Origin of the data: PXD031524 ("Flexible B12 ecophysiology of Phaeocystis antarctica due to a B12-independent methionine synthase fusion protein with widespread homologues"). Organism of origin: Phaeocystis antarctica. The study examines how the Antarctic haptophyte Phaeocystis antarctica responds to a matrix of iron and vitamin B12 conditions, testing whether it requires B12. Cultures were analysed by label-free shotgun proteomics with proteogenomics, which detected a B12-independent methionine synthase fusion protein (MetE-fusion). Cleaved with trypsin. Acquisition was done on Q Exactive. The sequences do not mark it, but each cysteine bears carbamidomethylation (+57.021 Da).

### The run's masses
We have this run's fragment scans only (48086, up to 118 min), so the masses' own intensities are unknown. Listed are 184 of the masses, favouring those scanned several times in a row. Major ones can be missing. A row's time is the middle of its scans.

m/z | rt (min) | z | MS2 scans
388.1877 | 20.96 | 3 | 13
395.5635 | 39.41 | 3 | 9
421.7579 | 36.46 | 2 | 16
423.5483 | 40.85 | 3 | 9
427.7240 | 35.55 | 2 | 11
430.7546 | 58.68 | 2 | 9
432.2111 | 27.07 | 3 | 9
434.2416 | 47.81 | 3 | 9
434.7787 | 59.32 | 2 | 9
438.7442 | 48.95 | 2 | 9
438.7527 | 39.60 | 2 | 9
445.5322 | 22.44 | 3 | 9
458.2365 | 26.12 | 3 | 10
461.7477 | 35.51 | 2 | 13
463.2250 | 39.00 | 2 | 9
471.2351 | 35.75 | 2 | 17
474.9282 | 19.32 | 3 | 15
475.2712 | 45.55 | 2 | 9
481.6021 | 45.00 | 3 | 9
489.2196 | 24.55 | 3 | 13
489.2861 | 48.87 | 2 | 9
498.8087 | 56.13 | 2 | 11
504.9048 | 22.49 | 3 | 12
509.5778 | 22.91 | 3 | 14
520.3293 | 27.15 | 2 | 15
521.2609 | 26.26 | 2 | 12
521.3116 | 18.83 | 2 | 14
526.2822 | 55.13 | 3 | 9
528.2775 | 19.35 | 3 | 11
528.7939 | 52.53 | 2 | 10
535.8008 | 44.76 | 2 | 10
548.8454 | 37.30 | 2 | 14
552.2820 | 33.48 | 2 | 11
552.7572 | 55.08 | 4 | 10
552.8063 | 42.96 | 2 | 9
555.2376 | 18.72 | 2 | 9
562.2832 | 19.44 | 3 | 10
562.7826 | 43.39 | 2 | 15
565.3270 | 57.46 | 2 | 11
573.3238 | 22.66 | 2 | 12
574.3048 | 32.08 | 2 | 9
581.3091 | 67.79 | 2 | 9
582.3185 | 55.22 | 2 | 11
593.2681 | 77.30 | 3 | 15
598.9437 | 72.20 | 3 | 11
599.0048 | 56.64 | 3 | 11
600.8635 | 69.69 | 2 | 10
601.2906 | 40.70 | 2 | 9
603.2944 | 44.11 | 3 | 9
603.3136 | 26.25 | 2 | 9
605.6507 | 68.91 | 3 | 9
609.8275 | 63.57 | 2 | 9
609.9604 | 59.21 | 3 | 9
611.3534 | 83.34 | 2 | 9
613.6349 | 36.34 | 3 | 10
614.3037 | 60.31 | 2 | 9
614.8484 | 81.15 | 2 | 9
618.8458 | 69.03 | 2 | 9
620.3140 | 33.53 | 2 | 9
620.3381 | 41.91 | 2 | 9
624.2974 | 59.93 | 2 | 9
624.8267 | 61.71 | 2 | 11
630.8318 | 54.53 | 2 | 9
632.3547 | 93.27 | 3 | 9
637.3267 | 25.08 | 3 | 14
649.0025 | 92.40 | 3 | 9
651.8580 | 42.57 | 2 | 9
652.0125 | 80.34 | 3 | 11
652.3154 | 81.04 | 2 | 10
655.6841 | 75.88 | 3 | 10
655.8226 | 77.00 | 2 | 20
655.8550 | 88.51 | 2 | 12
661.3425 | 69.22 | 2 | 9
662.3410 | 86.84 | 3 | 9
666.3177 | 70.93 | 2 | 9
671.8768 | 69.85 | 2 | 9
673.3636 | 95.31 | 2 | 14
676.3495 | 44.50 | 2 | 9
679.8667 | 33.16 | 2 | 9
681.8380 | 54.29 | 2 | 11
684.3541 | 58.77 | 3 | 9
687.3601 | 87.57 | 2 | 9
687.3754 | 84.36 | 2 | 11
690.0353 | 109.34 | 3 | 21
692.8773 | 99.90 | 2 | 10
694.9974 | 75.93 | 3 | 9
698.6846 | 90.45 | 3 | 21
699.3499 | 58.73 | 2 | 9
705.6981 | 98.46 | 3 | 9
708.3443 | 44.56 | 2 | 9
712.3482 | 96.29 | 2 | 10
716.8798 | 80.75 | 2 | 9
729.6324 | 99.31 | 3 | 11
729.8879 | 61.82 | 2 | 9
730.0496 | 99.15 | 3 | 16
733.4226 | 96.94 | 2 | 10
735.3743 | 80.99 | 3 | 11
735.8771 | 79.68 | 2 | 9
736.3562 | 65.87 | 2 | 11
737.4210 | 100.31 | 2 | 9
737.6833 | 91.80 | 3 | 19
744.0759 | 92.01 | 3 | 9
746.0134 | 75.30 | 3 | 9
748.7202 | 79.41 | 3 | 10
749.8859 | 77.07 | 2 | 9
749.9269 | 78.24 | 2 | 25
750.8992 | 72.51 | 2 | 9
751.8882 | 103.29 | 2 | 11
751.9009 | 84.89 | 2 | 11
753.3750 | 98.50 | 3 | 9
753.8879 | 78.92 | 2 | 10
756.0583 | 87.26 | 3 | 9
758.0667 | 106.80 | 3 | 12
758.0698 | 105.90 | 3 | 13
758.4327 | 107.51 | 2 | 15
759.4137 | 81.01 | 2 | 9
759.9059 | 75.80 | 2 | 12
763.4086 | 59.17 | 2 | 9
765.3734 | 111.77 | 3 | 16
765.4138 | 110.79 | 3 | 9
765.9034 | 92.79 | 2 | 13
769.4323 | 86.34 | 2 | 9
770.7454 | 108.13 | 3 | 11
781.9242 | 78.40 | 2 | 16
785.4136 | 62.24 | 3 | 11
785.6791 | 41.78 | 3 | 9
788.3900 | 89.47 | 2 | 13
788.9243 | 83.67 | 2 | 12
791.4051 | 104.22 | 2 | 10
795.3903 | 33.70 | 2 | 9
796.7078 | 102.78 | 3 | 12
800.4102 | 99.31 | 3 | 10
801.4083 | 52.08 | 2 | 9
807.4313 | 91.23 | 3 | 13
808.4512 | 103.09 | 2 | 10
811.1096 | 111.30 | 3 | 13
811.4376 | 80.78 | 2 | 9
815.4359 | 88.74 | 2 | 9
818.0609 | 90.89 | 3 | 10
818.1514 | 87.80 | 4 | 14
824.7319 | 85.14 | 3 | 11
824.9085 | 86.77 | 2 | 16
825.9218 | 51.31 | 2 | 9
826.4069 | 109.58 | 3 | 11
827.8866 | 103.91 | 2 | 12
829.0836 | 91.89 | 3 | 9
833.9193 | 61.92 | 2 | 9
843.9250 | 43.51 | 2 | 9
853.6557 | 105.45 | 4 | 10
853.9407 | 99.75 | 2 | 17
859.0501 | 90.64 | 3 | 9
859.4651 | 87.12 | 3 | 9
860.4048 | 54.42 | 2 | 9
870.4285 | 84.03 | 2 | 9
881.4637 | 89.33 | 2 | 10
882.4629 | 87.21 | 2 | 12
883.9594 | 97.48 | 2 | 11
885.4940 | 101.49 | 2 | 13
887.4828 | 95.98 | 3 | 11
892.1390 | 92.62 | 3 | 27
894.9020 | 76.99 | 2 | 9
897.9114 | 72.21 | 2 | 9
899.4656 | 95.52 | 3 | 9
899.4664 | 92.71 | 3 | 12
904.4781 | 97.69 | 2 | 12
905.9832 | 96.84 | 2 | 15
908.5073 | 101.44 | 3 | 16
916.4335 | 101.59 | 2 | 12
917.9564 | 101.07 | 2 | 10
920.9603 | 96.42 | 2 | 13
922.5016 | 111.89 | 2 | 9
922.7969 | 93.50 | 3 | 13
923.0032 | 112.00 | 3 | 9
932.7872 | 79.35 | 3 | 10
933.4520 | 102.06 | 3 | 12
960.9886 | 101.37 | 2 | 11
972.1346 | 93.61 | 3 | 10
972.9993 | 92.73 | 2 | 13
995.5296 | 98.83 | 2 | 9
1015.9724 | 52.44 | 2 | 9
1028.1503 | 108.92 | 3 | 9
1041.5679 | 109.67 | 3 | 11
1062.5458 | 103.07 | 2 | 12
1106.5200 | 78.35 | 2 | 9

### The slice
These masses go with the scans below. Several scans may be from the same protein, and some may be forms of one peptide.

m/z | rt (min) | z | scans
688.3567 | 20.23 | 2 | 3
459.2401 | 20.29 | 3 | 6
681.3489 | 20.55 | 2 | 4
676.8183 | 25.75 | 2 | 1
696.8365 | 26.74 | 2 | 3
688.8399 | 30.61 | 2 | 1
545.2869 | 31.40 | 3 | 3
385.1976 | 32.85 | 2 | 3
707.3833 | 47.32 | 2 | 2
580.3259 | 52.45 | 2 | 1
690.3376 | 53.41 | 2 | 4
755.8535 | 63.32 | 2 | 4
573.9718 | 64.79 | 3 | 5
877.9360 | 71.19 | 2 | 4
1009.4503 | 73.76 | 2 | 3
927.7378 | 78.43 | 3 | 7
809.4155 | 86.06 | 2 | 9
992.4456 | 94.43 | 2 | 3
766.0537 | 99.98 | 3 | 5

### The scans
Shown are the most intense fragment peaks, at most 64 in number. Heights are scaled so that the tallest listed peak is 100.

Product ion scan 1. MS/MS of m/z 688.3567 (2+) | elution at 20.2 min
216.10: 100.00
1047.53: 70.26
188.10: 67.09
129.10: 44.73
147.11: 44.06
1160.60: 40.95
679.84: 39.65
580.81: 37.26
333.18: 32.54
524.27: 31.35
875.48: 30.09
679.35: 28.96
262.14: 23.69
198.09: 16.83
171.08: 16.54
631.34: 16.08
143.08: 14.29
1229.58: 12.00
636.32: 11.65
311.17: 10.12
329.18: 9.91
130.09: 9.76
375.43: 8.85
Shortlist:
#1 NTLGDSEK[+42.0470]GVADK, 0.80
#2 none of these, 0.20
Source protein: Uncharacterized protein (PANT1444_LOCUS8548, A0A7S0EII7), if the peptide is right
Assignments:
129.10,y1-H2O
130.09,y1-NH3
147.11,y1
188.10,a2
198.09,b2-H2O
216.10,b2
262.14,y2
311.17,b3-H2O
329.18,b3
333.18,y3
524.27,y10^2
580.81,y11^2
631.34,y12^2
679.35,precursor-H2O^2
679.84,precursor-NH3^2
875.48,y8
1047.53,y10
1160.60,y11
1229.58,b12

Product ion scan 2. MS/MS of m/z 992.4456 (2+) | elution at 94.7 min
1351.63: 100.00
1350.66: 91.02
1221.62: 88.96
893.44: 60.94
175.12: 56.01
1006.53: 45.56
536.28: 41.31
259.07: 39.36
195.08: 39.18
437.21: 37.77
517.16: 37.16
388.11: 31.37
Shortlist:
#1 EM[+15.9949]EEVESQIEEVVFDR, 0.90
Source protein: mitochondrial processing peptidase (PANT1444_LOCUS12372, A0A7S0ERV0)
Assignments:
175.12,y1
259.07,b2-H2O
388.11,b3-H2O
437.21,y3
517.16,b4-H2O
536.28,y4
893.44,y7
1006.53,y8
1221.62,y10
1350.66,y11

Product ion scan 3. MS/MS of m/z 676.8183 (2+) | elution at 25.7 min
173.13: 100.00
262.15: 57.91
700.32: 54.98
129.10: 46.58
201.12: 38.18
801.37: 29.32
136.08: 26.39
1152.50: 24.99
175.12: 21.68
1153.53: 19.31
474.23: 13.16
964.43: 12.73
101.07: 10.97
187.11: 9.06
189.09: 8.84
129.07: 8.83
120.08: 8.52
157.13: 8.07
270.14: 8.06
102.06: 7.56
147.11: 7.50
Shortlist:
#1 TVSTYTPEPDSR, 0.99
Source protein: Coenzyme Q-binding protein COQ10 START domain-containing protein (PANT1444_LOCUS178, A0A7S0H8E1)
Assignments:
102.06,immonium E
136.08,immonium Y
173.13,a2
175.12,y1
187.11,internal VS
189.09,internal ST
201.12,b2
262.15,y2
270.14,b3-H2O
474.23,y4
700.32,y6
801.37,y7
964.43,y8
1152.50,y10

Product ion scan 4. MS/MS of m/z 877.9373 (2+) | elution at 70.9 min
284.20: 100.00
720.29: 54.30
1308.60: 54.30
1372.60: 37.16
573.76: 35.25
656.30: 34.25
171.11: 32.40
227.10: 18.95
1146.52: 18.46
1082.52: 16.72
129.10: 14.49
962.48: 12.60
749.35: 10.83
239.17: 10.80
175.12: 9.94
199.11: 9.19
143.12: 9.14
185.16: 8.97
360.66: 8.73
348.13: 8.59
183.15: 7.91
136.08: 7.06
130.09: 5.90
Shortlist:
#1 GILVPEPLTDPEDM[+15.9949]GR, 0.90
Source protein: Uroporphyrinogen decarboxylase (PANT1444_LOCUS8343, A0A7S0HFN3)
Assignments:
143.12,a2
171.11,b2
175.12,y1
199.11,internal PE-CO
227.10,internal PE
284.20,b3
573.76,y10^2
656.30,y6-CH4SO
1146.52,y10
1308.60,y12-CH4SO
1372.60,y12

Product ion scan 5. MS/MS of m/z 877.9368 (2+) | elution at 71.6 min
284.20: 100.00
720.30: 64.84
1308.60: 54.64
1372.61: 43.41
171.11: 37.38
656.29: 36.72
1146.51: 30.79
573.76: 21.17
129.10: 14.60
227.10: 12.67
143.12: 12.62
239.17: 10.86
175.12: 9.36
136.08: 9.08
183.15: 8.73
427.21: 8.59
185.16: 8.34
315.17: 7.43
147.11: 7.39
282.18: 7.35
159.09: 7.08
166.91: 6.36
Same precursor as scan 4. The peaks in common include scan 4's b2, b3, y1, y10, y10^2 and y12.
Shortlist:
#1 GILVPEPLTDPEDM[+15.9949]GR, 0.90
Source protein: Uroporphyrinogen decarboxylase (PANT1444_LOCUS8343, A0A7S0HFN3)
Assignments:
143.12,a2
171.11,b2
175.12,y1
227.10,internal PE
284.20,b3
315.17,y3-CH4SO
573.76,y10^2
656.29,y6-CH4SO
720.30,y6
1146.51,y10
1308.60,y12-CH4SO
1372.61,y12

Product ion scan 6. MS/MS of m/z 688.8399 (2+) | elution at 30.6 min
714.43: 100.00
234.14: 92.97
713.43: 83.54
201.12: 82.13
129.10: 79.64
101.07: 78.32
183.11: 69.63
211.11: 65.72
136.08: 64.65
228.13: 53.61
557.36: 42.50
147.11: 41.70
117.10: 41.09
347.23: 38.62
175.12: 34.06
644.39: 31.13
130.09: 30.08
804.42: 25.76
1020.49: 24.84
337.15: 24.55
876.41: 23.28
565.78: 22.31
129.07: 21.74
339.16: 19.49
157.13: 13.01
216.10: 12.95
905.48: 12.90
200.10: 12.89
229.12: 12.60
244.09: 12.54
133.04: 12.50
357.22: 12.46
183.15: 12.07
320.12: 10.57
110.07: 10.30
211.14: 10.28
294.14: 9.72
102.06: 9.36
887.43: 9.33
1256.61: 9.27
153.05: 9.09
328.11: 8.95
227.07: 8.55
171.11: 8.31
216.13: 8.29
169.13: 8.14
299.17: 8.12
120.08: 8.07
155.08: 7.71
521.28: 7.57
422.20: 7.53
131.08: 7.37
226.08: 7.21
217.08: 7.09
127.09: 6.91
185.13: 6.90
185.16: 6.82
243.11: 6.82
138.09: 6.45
Shortlist:
#1 EVQDTCSPIISK, 0.99
Source protein: Uncharacterized protein (PANT1444_LOCUS8548, A0A7S0EII7)
Assignments:
101.07,immonium Q
102.06,a1
129.10,y1-H2O
130.09,y1-NH3
133.04,immonium C(cam)
147.11,y1
201.12,a2
211.11,b2-H2O
216.13,y2-H2O
229.12,b2
234.14,y2
339.16,b3-H2O
347.23,y3
557.36,y5
565.78,y10-H2O^2
644.39,y6
804.42,y7
905.48,y8
1020.49,y9

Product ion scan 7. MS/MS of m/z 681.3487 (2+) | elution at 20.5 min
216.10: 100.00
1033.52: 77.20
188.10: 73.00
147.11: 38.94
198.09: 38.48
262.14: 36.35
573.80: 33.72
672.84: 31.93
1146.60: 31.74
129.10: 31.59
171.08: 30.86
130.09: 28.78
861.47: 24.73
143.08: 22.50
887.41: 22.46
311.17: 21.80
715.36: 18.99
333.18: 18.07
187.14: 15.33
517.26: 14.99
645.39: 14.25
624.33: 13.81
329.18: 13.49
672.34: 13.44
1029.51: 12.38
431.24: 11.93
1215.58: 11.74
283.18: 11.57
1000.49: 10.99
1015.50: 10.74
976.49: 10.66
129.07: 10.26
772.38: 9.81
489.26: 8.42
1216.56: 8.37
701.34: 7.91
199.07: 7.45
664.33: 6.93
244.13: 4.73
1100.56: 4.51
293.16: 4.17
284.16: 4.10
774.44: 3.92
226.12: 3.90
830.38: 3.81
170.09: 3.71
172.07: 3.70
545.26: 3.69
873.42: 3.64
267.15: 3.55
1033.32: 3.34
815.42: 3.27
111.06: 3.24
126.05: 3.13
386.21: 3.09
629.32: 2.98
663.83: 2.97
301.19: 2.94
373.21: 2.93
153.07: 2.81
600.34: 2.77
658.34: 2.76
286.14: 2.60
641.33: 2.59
Shortlist:
#1 NTLGDSEK[+28.0313]GVADK, 0.90
Source protein: Uncharacterized protein (PANT1444_LOCUS8548, A0A7S0EII7)
Assignments:
129.10,y1-H2O
130.09,y1-NH3
147.11,y1
188.10,a2
198.09,b2-H2O
199.07,b2-NH3
216.10,b2
244.13,y2-H2O
262.14,y2
286.14,internal LGD
301.19,a3
311.17,b3-H2O
329.18,b3
333.18,y3
386.21,b4
431.24,y8^2
489.26,y5
517.26,y10^2
573.80,y11^2
624.33,y12^2
645.39,y6
672.34,precursor-H2O^2
672.84,precursor-NH3^2
774.44,y7
861.47,y8
873.42,b8
976.49,y9
1015.50,y10-H2O
1029.51,b10
1033.52,y10
1100.56,b11
1146.60,y11
1215.58,b12

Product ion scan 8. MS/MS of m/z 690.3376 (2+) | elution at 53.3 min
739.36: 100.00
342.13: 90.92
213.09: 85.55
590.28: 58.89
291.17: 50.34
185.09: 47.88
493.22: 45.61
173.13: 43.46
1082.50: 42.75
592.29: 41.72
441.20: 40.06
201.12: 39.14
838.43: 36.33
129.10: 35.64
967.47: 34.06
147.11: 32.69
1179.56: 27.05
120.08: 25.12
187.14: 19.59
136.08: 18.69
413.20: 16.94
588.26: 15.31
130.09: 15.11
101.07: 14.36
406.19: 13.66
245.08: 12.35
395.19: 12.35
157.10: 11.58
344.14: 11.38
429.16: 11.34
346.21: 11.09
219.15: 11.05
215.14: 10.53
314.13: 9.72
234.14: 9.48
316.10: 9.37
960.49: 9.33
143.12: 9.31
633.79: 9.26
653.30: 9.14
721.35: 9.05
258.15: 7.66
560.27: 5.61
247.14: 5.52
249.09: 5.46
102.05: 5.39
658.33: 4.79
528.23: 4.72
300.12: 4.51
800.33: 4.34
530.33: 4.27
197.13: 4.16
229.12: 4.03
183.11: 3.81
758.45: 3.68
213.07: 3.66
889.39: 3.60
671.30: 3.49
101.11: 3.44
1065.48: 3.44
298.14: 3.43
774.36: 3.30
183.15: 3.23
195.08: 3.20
Shortlist: unknown

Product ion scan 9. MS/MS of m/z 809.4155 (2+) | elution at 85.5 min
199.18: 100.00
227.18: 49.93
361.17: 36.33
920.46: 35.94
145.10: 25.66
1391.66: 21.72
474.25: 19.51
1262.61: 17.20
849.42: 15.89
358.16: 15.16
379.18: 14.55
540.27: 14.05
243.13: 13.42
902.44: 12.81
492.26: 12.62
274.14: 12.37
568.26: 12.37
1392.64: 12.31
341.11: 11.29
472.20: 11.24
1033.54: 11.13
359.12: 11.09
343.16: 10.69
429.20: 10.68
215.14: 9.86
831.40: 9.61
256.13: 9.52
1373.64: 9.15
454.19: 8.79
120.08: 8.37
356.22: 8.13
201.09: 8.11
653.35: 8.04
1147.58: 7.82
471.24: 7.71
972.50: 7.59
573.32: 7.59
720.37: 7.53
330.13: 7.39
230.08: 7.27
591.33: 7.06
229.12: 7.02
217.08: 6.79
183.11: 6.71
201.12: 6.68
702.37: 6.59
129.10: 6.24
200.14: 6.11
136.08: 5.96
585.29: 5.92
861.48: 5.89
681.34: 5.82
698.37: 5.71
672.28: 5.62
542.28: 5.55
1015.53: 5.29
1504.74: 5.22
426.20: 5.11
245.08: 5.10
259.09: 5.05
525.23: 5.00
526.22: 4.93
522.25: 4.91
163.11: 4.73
Shortlist: unidentified

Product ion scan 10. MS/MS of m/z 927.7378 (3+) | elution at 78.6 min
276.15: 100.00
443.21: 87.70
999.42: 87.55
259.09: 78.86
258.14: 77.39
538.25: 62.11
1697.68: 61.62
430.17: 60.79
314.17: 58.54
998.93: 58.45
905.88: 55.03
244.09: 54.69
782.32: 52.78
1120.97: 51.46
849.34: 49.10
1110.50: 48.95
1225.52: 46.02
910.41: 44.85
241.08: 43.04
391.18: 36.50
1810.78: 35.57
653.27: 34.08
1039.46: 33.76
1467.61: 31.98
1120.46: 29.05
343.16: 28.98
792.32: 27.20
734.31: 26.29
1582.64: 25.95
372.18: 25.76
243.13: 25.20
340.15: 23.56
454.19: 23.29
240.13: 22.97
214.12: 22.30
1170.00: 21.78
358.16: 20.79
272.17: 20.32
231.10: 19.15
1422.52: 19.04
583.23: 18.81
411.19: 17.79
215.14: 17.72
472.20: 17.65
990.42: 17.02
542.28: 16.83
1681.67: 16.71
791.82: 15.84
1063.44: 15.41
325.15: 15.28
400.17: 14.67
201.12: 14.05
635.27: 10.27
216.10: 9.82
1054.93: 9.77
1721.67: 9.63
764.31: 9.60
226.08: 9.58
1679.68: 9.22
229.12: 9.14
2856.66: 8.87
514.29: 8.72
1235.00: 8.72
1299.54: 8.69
Shortlist:
#1 ALEEVNEWLDDNQDAEKEDFDEK, 0.99
Source protein: Uncharacterized protein (PANT1444_LOCUS8548, A0A7S0EII7)
Assignments:
201.12,internal EV-CO
214.12,internal VN
215.14,internal LE-CO
216.10,internal NE-CO
226.08,internal NE-H2O
229.12,internal EV
231.10,internal EE-CO
241.08,internal EE-H2O
243.13,internal LE
244.09,internal NE
258.14,y2-H2O
259.09,internal EE
276.15,y2
314.17,b3
325.15,internal EVN-H2O
340.15,internal EEV-H2O
343.16,internal EVN
358.16,internal EEV
372.18,internal LEE
391.18,y3
430.17,internal NEW
443.21,b4
472.20,internal EEVN
514.29,a5
538.25,y4
542.28,b5
635.27,y5-H2O
653.27,y5
734.31,y12^2
764.31,y6-H2O
782.32,y6
791.82,y13^2
792.32,y13^2 iso1
849.34,y14^2
905.88,y15^2
910.41,y7
990.42,y16-NH3^2
998.93,y16^2
999.42,y16^2 iso1
1039.46,y8
1054.93,y17-NH3^2
1063.44,y17^2
1110.50,y9
1120.46,y18^2
1120.97,y18^2 iso1
1170.00,y19^2
1225.52,y10
1467.61,y12
1582.64,y13
1679.68,y14-H2O
1697.68,y14
1810.78,y15

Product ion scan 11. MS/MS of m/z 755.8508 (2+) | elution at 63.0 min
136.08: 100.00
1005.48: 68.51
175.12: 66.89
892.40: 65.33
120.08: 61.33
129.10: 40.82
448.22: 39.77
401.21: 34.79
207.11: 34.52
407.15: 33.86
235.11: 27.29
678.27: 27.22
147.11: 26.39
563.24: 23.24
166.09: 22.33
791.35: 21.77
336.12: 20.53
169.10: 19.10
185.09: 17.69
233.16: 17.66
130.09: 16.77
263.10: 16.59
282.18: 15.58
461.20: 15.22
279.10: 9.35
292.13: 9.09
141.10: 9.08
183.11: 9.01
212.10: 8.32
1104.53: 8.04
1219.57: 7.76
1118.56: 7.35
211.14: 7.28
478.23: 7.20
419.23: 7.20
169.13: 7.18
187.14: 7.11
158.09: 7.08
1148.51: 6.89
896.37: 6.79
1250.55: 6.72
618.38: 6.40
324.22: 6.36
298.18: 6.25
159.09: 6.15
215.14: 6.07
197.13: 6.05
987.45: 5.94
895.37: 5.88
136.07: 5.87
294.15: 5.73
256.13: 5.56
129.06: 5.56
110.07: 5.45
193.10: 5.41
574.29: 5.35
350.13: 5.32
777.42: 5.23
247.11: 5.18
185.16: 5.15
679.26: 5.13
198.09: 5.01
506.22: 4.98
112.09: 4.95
Shortlist:
#1 AGYDVLTLDDSADR, 0.99
Source protein: Uroporphyrinogen decarboxylase (PANT1444_LOCUS8343, A0A7S0HFN3)
Assignments:
112.09,immonium R-NH3
129.06,b2
136.08,immonium Y
158.09,y1-NH3
175.12,y1
187.14,internal LT-CO
197.13,internal LT-H2O
215.14,internal LT
279.10,internal YD
292.13,b3
336.12,internal GYD
407.15,b4
448.22,y4
478.23,a5
506.22,b5
563.24,y5
678.27,y6
791.35,y7
892.40,y8
1005.48,y9
1104.53,y10
1219.57,y11

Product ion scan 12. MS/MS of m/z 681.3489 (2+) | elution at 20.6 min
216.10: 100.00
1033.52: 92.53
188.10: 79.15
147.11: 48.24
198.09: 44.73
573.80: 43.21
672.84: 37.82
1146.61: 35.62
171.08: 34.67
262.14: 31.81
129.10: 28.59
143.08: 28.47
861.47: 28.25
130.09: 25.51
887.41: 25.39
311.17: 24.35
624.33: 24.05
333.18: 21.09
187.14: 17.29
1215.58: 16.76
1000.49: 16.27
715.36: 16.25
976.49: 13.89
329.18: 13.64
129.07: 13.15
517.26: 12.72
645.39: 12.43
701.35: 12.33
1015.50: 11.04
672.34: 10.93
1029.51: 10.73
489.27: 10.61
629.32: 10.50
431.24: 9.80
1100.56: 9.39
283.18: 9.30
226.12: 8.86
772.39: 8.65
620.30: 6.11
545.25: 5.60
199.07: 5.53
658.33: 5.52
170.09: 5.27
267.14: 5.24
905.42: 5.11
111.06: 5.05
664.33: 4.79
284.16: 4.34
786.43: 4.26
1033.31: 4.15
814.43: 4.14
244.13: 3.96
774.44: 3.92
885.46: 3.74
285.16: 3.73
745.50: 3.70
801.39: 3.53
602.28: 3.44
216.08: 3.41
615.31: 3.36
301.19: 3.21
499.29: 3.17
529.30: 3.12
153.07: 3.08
The same precursor as scan 7 and at about the same time. Shared peaks include scan 7's y7, y8, y8^2, y9, y10, y10^2, y11^2 and y12^2.
Shortlist:
#1 NTLGDSEK[+28.0313]GVADK, 0.90
Source protein: Uncharacterized protein (PANT1444_LOCUS8548, A0A7S0EII7)
Assignments:
129.10,y1-H2O
130.09,y1-NH3
147.11,y1
188.10,a2
198.09,b2-H2O
199.07,b2-NH3
216.10,b2
244.13,y2-H2O
262.14,y2
301.19,a3
311.17,b3-H2O
329.18,b3
333.18,y3
431.24,y8^2
489.27,y5
517.26,y10^2
573.80,y11^2
624.33,y12^2
645.39,y6
672.34,precursor-H2O^2
672.84,precursor-NH3^2
774.44,y7
861.47,y8
976.49,y9
1015.50,y10-H2O
1029.51,b10
1033.52,y10
1100.56,b11
1215.58,b12

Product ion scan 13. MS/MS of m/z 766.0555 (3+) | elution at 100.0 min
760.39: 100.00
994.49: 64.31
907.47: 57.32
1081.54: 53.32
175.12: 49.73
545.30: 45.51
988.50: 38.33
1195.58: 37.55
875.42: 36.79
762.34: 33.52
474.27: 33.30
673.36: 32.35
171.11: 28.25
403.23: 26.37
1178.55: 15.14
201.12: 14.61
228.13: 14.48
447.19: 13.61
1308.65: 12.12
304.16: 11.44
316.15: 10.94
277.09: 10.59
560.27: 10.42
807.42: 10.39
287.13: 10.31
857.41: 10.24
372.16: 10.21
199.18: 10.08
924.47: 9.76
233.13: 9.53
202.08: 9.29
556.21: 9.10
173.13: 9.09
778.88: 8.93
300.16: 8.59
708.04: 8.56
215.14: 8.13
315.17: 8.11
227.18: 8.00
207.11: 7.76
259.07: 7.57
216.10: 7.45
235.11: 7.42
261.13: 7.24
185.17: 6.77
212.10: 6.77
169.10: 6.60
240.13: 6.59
Shortlist:
#1 AVEM[+15.9949]LSDILLNSSFSQAAVER, 0.99
Source protein: mitochondrial processing peptidase (PANT1444_LOCUS12372, A0A7S0ERV0)
Assignments:
171.11,b2
173.13,internal LS-CO
175.12,y1
199.18,internal IL-CO
201.12,internal LS
202.08,internal NS
207.11,internal SF-CO
216.10,internal SQ
227.18,internal IL
228.13,internal LN
233.13,internal M[+15.9949]L-CO
235.11,internal SF
259.07,internal EM[+15.9949]-H2O
261.13,internal M[+15.9949]L
277.09,internal EM[+15.9949]
287.13,y2-NH3
300.16,b3
304.16,y2
315.17,internal LNS
316.15,internal LSD
403.23,y3
447.19,b4
474.27,y4
545.30,y5
560.27,b5
673.36,y6
760.39,y7
762.34,b7
857.41,b8-H2O
875.42,b8
907.47,y8
988.50,b9
994.49,y9
1178.55,y11-NH3
1195.58,y11
1308.65,y12

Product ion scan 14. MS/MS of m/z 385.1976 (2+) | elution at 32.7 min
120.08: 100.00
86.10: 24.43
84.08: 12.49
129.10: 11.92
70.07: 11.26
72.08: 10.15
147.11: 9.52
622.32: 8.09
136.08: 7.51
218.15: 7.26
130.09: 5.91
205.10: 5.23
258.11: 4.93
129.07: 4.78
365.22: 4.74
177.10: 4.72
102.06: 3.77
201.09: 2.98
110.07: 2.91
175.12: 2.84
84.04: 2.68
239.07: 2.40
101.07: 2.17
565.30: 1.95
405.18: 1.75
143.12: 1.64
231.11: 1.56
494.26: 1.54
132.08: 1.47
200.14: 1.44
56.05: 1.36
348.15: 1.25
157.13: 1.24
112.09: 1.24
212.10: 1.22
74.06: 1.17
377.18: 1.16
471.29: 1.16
Shortlist:
#1 FGAEFAK, 0.99
Source protein: Prohibitin (PANT1444_LOCUS11123, A0A7S0HM41)
Assignments:
84.04,immonium E-H2O
84.08,immonium K-NH3
101.07,internal GA-CO
102.06,immonium E
120.08,immonium F
129.07,internal GA
129.10,y1-H2O
130.09,y1-NH3
147.11,y1
177.10,a2
200.14,y2-H2O
201.09,internal AE
205.10,b2
218.15,y2
258.11,internal GAE
348.15,internal AEF
365.22,y3
377.18,a4
405.18,b4
494.26,y4
565.30,y5
622.32,y6

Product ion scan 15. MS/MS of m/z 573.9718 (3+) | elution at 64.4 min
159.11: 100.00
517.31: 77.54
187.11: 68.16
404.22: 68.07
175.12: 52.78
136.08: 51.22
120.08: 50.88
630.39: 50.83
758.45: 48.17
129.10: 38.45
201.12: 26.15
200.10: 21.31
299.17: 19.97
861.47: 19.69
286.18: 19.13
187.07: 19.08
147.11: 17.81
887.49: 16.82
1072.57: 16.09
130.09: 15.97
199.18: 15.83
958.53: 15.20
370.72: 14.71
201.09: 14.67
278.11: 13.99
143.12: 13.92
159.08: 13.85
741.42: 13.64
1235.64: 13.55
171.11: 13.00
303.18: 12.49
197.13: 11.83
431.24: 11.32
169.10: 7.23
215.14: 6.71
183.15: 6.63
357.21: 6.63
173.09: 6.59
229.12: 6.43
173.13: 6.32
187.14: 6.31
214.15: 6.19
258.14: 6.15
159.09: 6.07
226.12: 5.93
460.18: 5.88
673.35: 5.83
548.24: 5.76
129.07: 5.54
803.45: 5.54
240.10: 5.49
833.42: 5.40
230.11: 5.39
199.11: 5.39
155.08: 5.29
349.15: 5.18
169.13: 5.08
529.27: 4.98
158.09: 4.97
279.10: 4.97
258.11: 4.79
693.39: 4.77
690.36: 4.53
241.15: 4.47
Shortlist:
#1 SVVAQYNAEQLITQR, 0.99
Source protein: Prohibitin (PANT1444_LOCUS11123, A0A7S0HM41)
Assignments:
136.08,immonium Y
143.12,internal VA-CO
158.09,y1-NH3
159.11,a2
169.10,b2-H2O
171.11,internal VA
173.09,internal AE-CO
175.12,y1
187.11,b2
187.14,internal IT-CO
197.13,internal IT-H2O
200.10,internal AQ
201.09,internal AE
215.14,internal IT
230.11,internal TQ
240.10,internal EQ-H2O
258.11,internal EQ
278.11,internal YN
286.18,b3
299.17,internal VAQ
303.18,y2
349.15,internal YNA
357.21,b4
370.72,y6-H2O^2
404.22,y3
517.31,y4
630.39,y5
673.35,y11-H2O^2
741.42,y6-NH3
758.45,y6
833.42,b8
887.49,y7
958.53,y8
1072.57,y9
1235.64,y10

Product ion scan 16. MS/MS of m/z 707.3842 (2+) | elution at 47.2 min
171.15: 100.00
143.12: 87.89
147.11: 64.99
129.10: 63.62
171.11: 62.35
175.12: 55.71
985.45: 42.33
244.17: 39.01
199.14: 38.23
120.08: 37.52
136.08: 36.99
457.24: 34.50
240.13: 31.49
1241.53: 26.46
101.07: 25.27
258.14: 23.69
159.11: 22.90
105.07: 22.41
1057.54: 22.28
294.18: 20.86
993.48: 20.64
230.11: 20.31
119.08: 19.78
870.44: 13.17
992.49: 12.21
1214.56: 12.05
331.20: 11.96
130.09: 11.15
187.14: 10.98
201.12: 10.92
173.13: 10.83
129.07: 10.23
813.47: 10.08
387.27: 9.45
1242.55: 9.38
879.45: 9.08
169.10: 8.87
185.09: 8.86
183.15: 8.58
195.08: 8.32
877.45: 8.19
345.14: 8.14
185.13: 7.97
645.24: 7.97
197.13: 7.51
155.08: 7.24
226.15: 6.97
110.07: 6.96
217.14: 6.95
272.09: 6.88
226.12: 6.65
Shortlist:
#1 VASVDEGGLTLQPK, 0.90
Source protein: FAD/NAD(P)-binding domain-containing protein (PANT1444_LOCUS399, A0A7S0DY94)
Assignments:
101.07,immonium Q
129.10,y1-H2O
130.09,y1-NH3
143.12,a2
147.11,y1
171.11,b2
226.15,y2-H2O
240.13,b3-H2O
244.17,y2
258.14,b3
813.47,y8
1057.54,y10

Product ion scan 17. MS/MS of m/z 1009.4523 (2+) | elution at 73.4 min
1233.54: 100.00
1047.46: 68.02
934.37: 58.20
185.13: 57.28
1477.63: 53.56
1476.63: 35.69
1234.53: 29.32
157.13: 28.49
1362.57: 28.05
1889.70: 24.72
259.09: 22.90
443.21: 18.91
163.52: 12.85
Against scan 10, the neutral mass is about 763.30 Da lighter. Shared peaks include scan 10's b4. Moved by the same mass: scan 10's y14 to 934.37 (y8 here), y15 to 1047.46 (y9 here).
Shortlist:
#1 ALEEVNEWLDDNQDAEK, 0.90
Source protein: Uncharacterized protein (PANT1444_LOCUS8548, A0A7S0EII7)
Assignments:
157.13,a2
185.13,b2
259.09,internal EE
443.21,b4
934.37,y8
1047.46,y9
1233.54,y10
1362.57,y11
1476.63,y12
1477.63,y12 iso1

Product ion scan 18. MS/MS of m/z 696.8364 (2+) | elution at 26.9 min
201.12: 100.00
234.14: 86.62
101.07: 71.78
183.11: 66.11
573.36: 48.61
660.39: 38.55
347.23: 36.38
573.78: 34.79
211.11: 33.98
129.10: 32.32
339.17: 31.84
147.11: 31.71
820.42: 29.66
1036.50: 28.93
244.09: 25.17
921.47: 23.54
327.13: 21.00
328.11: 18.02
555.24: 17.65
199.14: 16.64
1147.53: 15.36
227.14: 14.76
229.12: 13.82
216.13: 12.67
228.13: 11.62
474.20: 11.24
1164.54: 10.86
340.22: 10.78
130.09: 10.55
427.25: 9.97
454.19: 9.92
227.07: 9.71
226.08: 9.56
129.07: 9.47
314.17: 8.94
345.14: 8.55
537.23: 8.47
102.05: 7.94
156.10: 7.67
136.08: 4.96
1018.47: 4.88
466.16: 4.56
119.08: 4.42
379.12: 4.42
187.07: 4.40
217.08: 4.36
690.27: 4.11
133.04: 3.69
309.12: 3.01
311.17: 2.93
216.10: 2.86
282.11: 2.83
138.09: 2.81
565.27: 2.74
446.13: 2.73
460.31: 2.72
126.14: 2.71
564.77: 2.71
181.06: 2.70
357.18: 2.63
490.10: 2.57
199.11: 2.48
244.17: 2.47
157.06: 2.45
Relative to scan 6, the neutral mass is about 15.99 Da heavier. The peaks in common include scan 6's b2, y1, y2 and y3. Moved by the same mass: that scan's y5 to 573.36, y6 to 660.39, y7 to 820.42, y8 to 921.47, y9 to 1036.50.
Shortlist:
#1 EVQDTCSP[+15.9949]IISK, 0.90
Source protein: Uncharacterized protein (PANT1444_LOCUS8548, A0A7S0EII7)
Assignments:
101.07,immonium Q
102.05,a1
129.10,y1-H2O
130.09,y1-NH3
133.04,immonium C(cam)
147.11,y1
199.14,internal P[+15.9949]I-CO
201.12,a2
211.11,b2-H2O
216.10,internal QD-CO
216.13,y2-H2O
217.08,internal DT
227.14,internal P[+15.9949]I
228.13,internal VQ
229.12,b2
234.14,y2
244.09,internal QD
314.17,internal SP[+15.9949]I
327.13,internal QDT-H2O
339.17,b3-H2O
340.22,internal P[+15.9949]II
345.14,internal QDT
347.23,y3
357.18,b3
427.25,internal SP[+15.9949]II
454.19,b4-H2O
460.31,y4
474.20,internal CSP[+15.9949]I
555.24,b5-H2O
573.36,y5
573.78,y10-H2O^2
660.39,y6
820.42,y7
921.47,y8
1018.47,y9-H2O
1036.50,y9
1147.53,y10-NH3
1164.54,y10

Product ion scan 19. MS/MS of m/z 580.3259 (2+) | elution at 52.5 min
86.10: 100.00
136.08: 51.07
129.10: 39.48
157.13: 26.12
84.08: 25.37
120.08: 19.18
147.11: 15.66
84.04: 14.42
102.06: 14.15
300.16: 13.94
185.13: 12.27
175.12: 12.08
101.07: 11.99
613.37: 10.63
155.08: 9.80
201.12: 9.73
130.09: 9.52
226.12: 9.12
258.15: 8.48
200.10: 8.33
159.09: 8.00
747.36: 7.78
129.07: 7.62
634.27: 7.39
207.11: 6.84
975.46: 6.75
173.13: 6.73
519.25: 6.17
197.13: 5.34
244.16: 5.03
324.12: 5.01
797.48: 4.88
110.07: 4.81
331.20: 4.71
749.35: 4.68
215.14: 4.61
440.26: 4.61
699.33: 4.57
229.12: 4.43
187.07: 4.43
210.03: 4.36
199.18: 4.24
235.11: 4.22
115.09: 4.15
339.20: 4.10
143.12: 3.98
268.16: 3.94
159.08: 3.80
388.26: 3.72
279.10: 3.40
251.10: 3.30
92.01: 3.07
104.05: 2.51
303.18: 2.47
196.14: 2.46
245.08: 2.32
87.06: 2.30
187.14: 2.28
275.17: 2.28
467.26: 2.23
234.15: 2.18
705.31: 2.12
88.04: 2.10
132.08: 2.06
Shortlist:
#1 GAAYALPQLQK, 0.99
Source protein: Uroporphyrinogen decarboxylase (PANT1444_LOCUS8343, A0A7S0HFN3)
Assignments:
84.04,immonium Q-NH3
84.08,immonium K-NH3
86.10,immonium L/I
101.07,a2
129.07,b2
129.10,y1-H2O
130.09,y1-NH3
136.08,immonium Y
147.11,y1
200.10,b3
258.15,y2-NH3
275.17,y2
339.20,internal LPQ
388.26,y3
467.26,internal PQLQ
613.37,y5
797.48,y7
Likely co-fragmented peptide: AIDLIDEAGSR (2+, m/z 580.30): y1 175.12, b2 185.13, b3 300.16, y5 519.25, y6 634.27, y7 747.36

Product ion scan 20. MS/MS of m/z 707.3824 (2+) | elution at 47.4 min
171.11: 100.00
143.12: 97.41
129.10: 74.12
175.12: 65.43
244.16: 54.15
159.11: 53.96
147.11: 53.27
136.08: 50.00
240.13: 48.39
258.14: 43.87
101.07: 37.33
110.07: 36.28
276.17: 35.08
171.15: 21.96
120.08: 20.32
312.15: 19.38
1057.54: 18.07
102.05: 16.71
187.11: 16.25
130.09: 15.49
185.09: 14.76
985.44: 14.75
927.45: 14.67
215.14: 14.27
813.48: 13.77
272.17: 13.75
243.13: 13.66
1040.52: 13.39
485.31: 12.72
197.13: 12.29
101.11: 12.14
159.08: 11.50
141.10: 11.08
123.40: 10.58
Same precursor as scan 16 and at about the same time. The peaks in common include that scan's b2, b3, y1, y2, y8 and y10.
Shortlist:
#1 VASVDEGGLTLQPK, 0.99
Source protein: FAD/NAD(P)-binding domain-containing protein (PANT1444_LOCUS399, A0A7S0DY94)
Assignments:
101.07,immonium Q
101.11,immonium K
102.05,immonium E
129.10,y1-H2O
130.09,y1-NH3
143.12,a2
147.11,y1
159.08,internal AS
159.11,internal SV-CO
171.11,b2
187.11,internal SV
197.13,internal LT-H2O
215.14,internal LT
240.13,b3-H2O
244.16,y2
258.14,b3
485.31,y4
813.48,y8
1040.52,y10-NH3
1057.54,y10

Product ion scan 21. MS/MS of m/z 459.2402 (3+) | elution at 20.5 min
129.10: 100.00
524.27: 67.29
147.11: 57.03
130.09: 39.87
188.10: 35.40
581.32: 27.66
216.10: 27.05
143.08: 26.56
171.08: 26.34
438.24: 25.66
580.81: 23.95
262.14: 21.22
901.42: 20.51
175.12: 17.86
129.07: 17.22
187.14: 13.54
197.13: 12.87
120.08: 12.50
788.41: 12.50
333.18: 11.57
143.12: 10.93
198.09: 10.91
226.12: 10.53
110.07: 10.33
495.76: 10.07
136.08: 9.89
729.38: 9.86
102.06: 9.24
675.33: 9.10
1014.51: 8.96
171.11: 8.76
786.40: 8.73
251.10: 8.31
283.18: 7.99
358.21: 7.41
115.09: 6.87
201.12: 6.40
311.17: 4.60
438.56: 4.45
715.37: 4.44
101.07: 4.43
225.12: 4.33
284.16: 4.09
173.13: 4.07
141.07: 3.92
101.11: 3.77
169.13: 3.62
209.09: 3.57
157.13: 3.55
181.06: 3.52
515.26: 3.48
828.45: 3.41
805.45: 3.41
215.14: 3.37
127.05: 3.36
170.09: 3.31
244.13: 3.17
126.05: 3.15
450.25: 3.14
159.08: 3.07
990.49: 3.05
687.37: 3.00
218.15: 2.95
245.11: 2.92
Against scan 12, the neutral mass is about 14.02 Da heavier. Shared peaks include that scan's b2, y1, y2 and y3. Shifted by that mass, divided by the ion's charge: scan 12's y8^2 to 438.24, y10^2 to 524.27, y11^2 to 580.81.
Shortlist:
#1 NTLGDSEK[+42.0470]GVADK, 0.80
#2 none of these, 0.20
Source protein: Uncharacterized protein (PANT1444_LOCUS8548, A0A7S0EII7), if the peptide is right
Assignments:
101.11,immonium K
102.06,immonium E
129.10,y1-H2O
130.09,y1-NH3
143.12,internal LG-CO
147.11,y1
171.11,internal LG
187.14,internal TL-CO
188.10,a2
197.13,internal TL-H2O
198.09,b2-H2O
215.14,internal TL
216.10,b2
244.13,y2-H2O
245.11,y2-NH3
262.14,y2
311.17,b3-H2O
333.18,y3
438.24,y8^2
495.76,y9^2
515.26,y10-H2O^2
524.27,y10^2
580.81,y11^2
581.32,y11^2 iso1

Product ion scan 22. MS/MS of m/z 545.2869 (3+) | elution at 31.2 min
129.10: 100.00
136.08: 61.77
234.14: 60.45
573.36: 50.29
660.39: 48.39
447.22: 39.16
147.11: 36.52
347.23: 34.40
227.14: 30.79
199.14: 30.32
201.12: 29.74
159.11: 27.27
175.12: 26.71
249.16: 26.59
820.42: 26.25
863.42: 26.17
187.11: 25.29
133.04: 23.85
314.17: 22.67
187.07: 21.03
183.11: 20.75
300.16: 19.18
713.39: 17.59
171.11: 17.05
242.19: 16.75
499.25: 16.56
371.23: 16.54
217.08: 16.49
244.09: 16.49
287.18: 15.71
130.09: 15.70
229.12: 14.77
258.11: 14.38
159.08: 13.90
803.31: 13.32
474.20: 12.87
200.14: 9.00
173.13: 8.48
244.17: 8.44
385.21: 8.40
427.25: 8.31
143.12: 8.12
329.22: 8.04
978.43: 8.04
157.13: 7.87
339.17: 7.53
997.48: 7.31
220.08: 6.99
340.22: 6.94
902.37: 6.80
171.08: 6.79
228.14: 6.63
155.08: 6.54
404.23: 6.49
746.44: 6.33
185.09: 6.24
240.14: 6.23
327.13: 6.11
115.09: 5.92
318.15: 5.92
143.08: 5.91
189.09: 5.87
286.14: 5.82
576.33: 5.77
Compared with scan 18, this peptide measures about 241.18 Da heavier. The peaks in common include that scan's y1, y2, y3, y5, y6 and y7.
Shortlist:
#1 LKEVQDTCSP[+15.9949]IISK, 0.75
#2 none of these, 0.25
Source protein: Uncharacterized protein (PANT1444_LOCUS8548, A0A7S0EII7), if the peptide is right
Assignments:
129.10,y1-H2O
130.09,y1-NH3
133.04,immonium C(cam)
147.11,y1
227.14,b4-NH3^2
234.14,y2
242.19,b2
287.18,y5^2
314.17,internal SP[+15.9949]I
329.22,y3-H2O
340.22,internal P[+15.9949]II
347.23,y3
371.23,b3
427.25,internal SP[+15.9949]II
474.20,internal CSP[+15.9949]I
573.36,y5
660.39,y6
713.39,b6
820.42,y7

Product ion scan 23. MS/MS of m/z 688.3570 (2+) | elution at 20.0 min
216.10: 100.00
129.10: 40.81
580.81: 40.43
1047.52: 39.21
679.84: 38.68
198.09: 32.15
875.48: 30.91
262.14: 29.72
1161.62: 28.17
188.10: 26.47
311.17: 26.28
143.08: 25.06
Shortlist:
#1 NTLGDSEK[+42.0470]GVADK, 0.35
#2 none of these, 0.65
Source protein: Uncharacterized protein (PANT1444_LOCUS8548, A0A7S0EII7), if the peptide is right
Assignments:
129.10,y1-H2O
188.10,a2
198.09,b2-H2O
216.10,b2
262.14,y2
311.17,b3-H2O
580.81,y11^2
679.84,precursor-NH3^2
875.48,y8
1047.52,y10

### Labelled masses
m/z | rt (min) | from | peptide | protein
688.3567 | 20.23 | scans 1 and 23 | NTLGDSEK[+42.0470]GVADK (uncertain) | Uncharacterized protein (A0A7S0EII7), if the peptide is right
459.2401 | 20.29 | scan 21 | NTLGDSEK[+42.0470]GVADK (uncertain) | Uncharacterized protein (A0A7S0EII7), if the peptide is right
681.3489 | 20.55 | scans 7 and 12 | NTLGDSEK[+28.0313]GVADK | Uncharacterized protein (A0A7S0EII7)
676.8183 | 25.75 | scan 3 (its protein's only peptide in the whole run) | TVSTYTPEPDSR | Coenzyme Q-binding protein COQ10 START domain-containing protein (A0A7S0H8E1) (rests on one peptide)
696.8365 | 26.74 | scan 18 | EVQDTCSP[+15.9949]IISK | Uncharacterized protein (A0A7S0EII7)
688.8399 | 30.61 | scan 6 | EVQDTCSPIISK | Uncharacterized protein (A0A7S0EII7)
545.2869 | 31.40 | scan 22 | LKEVQDTCSP[+15.9949]IISK (uncertain) | Uncharacterized protein (A0A7S0EII7), if the peptide is right
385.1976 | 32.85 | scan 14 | FGAEFAK | Prohibitin (A0A7S0HM41)
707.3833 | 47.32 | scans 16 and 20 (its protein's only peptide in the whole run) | VASVDEGGLTLQPK | FAD/NAD(P)-binding domain-containing protein (A0A7S0DY94) (rests on one peptide)
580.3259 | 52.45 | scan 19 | GAAYALPQLQK | Uroporphyrinogen decarboxylase (A0A7S0HFN3)
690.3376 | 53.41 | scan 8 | unknown | -
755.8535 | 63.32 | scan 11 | AGYDVLTLDDSADR | Uroporphyrinogen decarboxylase (A0A7S0HFN3)
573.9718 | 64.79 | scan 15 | SVVAQYNAEQLITQR | Prohibitin (A0A7S0HM41)
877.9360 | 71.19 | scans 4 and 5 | GILVPEPLTDPEDM[+15.9949]GR | Uroporphyrinogen decarboxylase (A0A7S0HFN3)
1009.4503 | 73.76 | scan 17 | ALEEVNEWLDDNQDAEK | Uncharacterized protein (A0A7S0EII7)
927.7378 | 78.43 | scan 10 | ALEEVNEWLDDNQDAEKEDFDEK | Uncharacterized protein (A0A7S0EII7)
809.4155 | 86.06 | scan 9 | unknown | -
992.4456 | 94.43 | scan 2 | EM[+15.9949]EEVESQIEEVVFDR | mitochondrial processing peptidase (A0A7S0ERV0)
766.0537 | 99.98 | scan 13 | AVEM[+15.9949]LSDILLNSSFSQAAVER | mitochondrial processing peptidase (A0A7S0ERV0)

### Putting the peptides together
- Scans 2 and 13: 2 peptides of mitochondrial processing peptidase (PANT1444_LOCUS12372, A0A7S0ERV0). These scans cover residues 121-141 and 149-164 of its 462 residues.
- Scans 4, 5, 11 and 19: 3 peptides of Uroporphyrinogen decarboxylase (PANT1444_LOCUS8343, A0A7S0HFN3). These scans cover residues 142-157 and 303-327 of its 431 residues.
- Scans 6, 7, 10, 12, 17 and 18: 4 peptides of Uncharacterized protein (PANT1444_LOCUS8548, A0A7S0EII7). These scans cover residues 591-603, 615-637 and 640-651 of its 678 residues. Scans 1, 21, 22 and 23 may belong here too.
- Scans 14 and 15: 2 peptides of Prohibitin (PANT1444_LOCUS11123, A0A7S0HM41). These scans cover residues 129-143 and 175-181 of its 277 residues.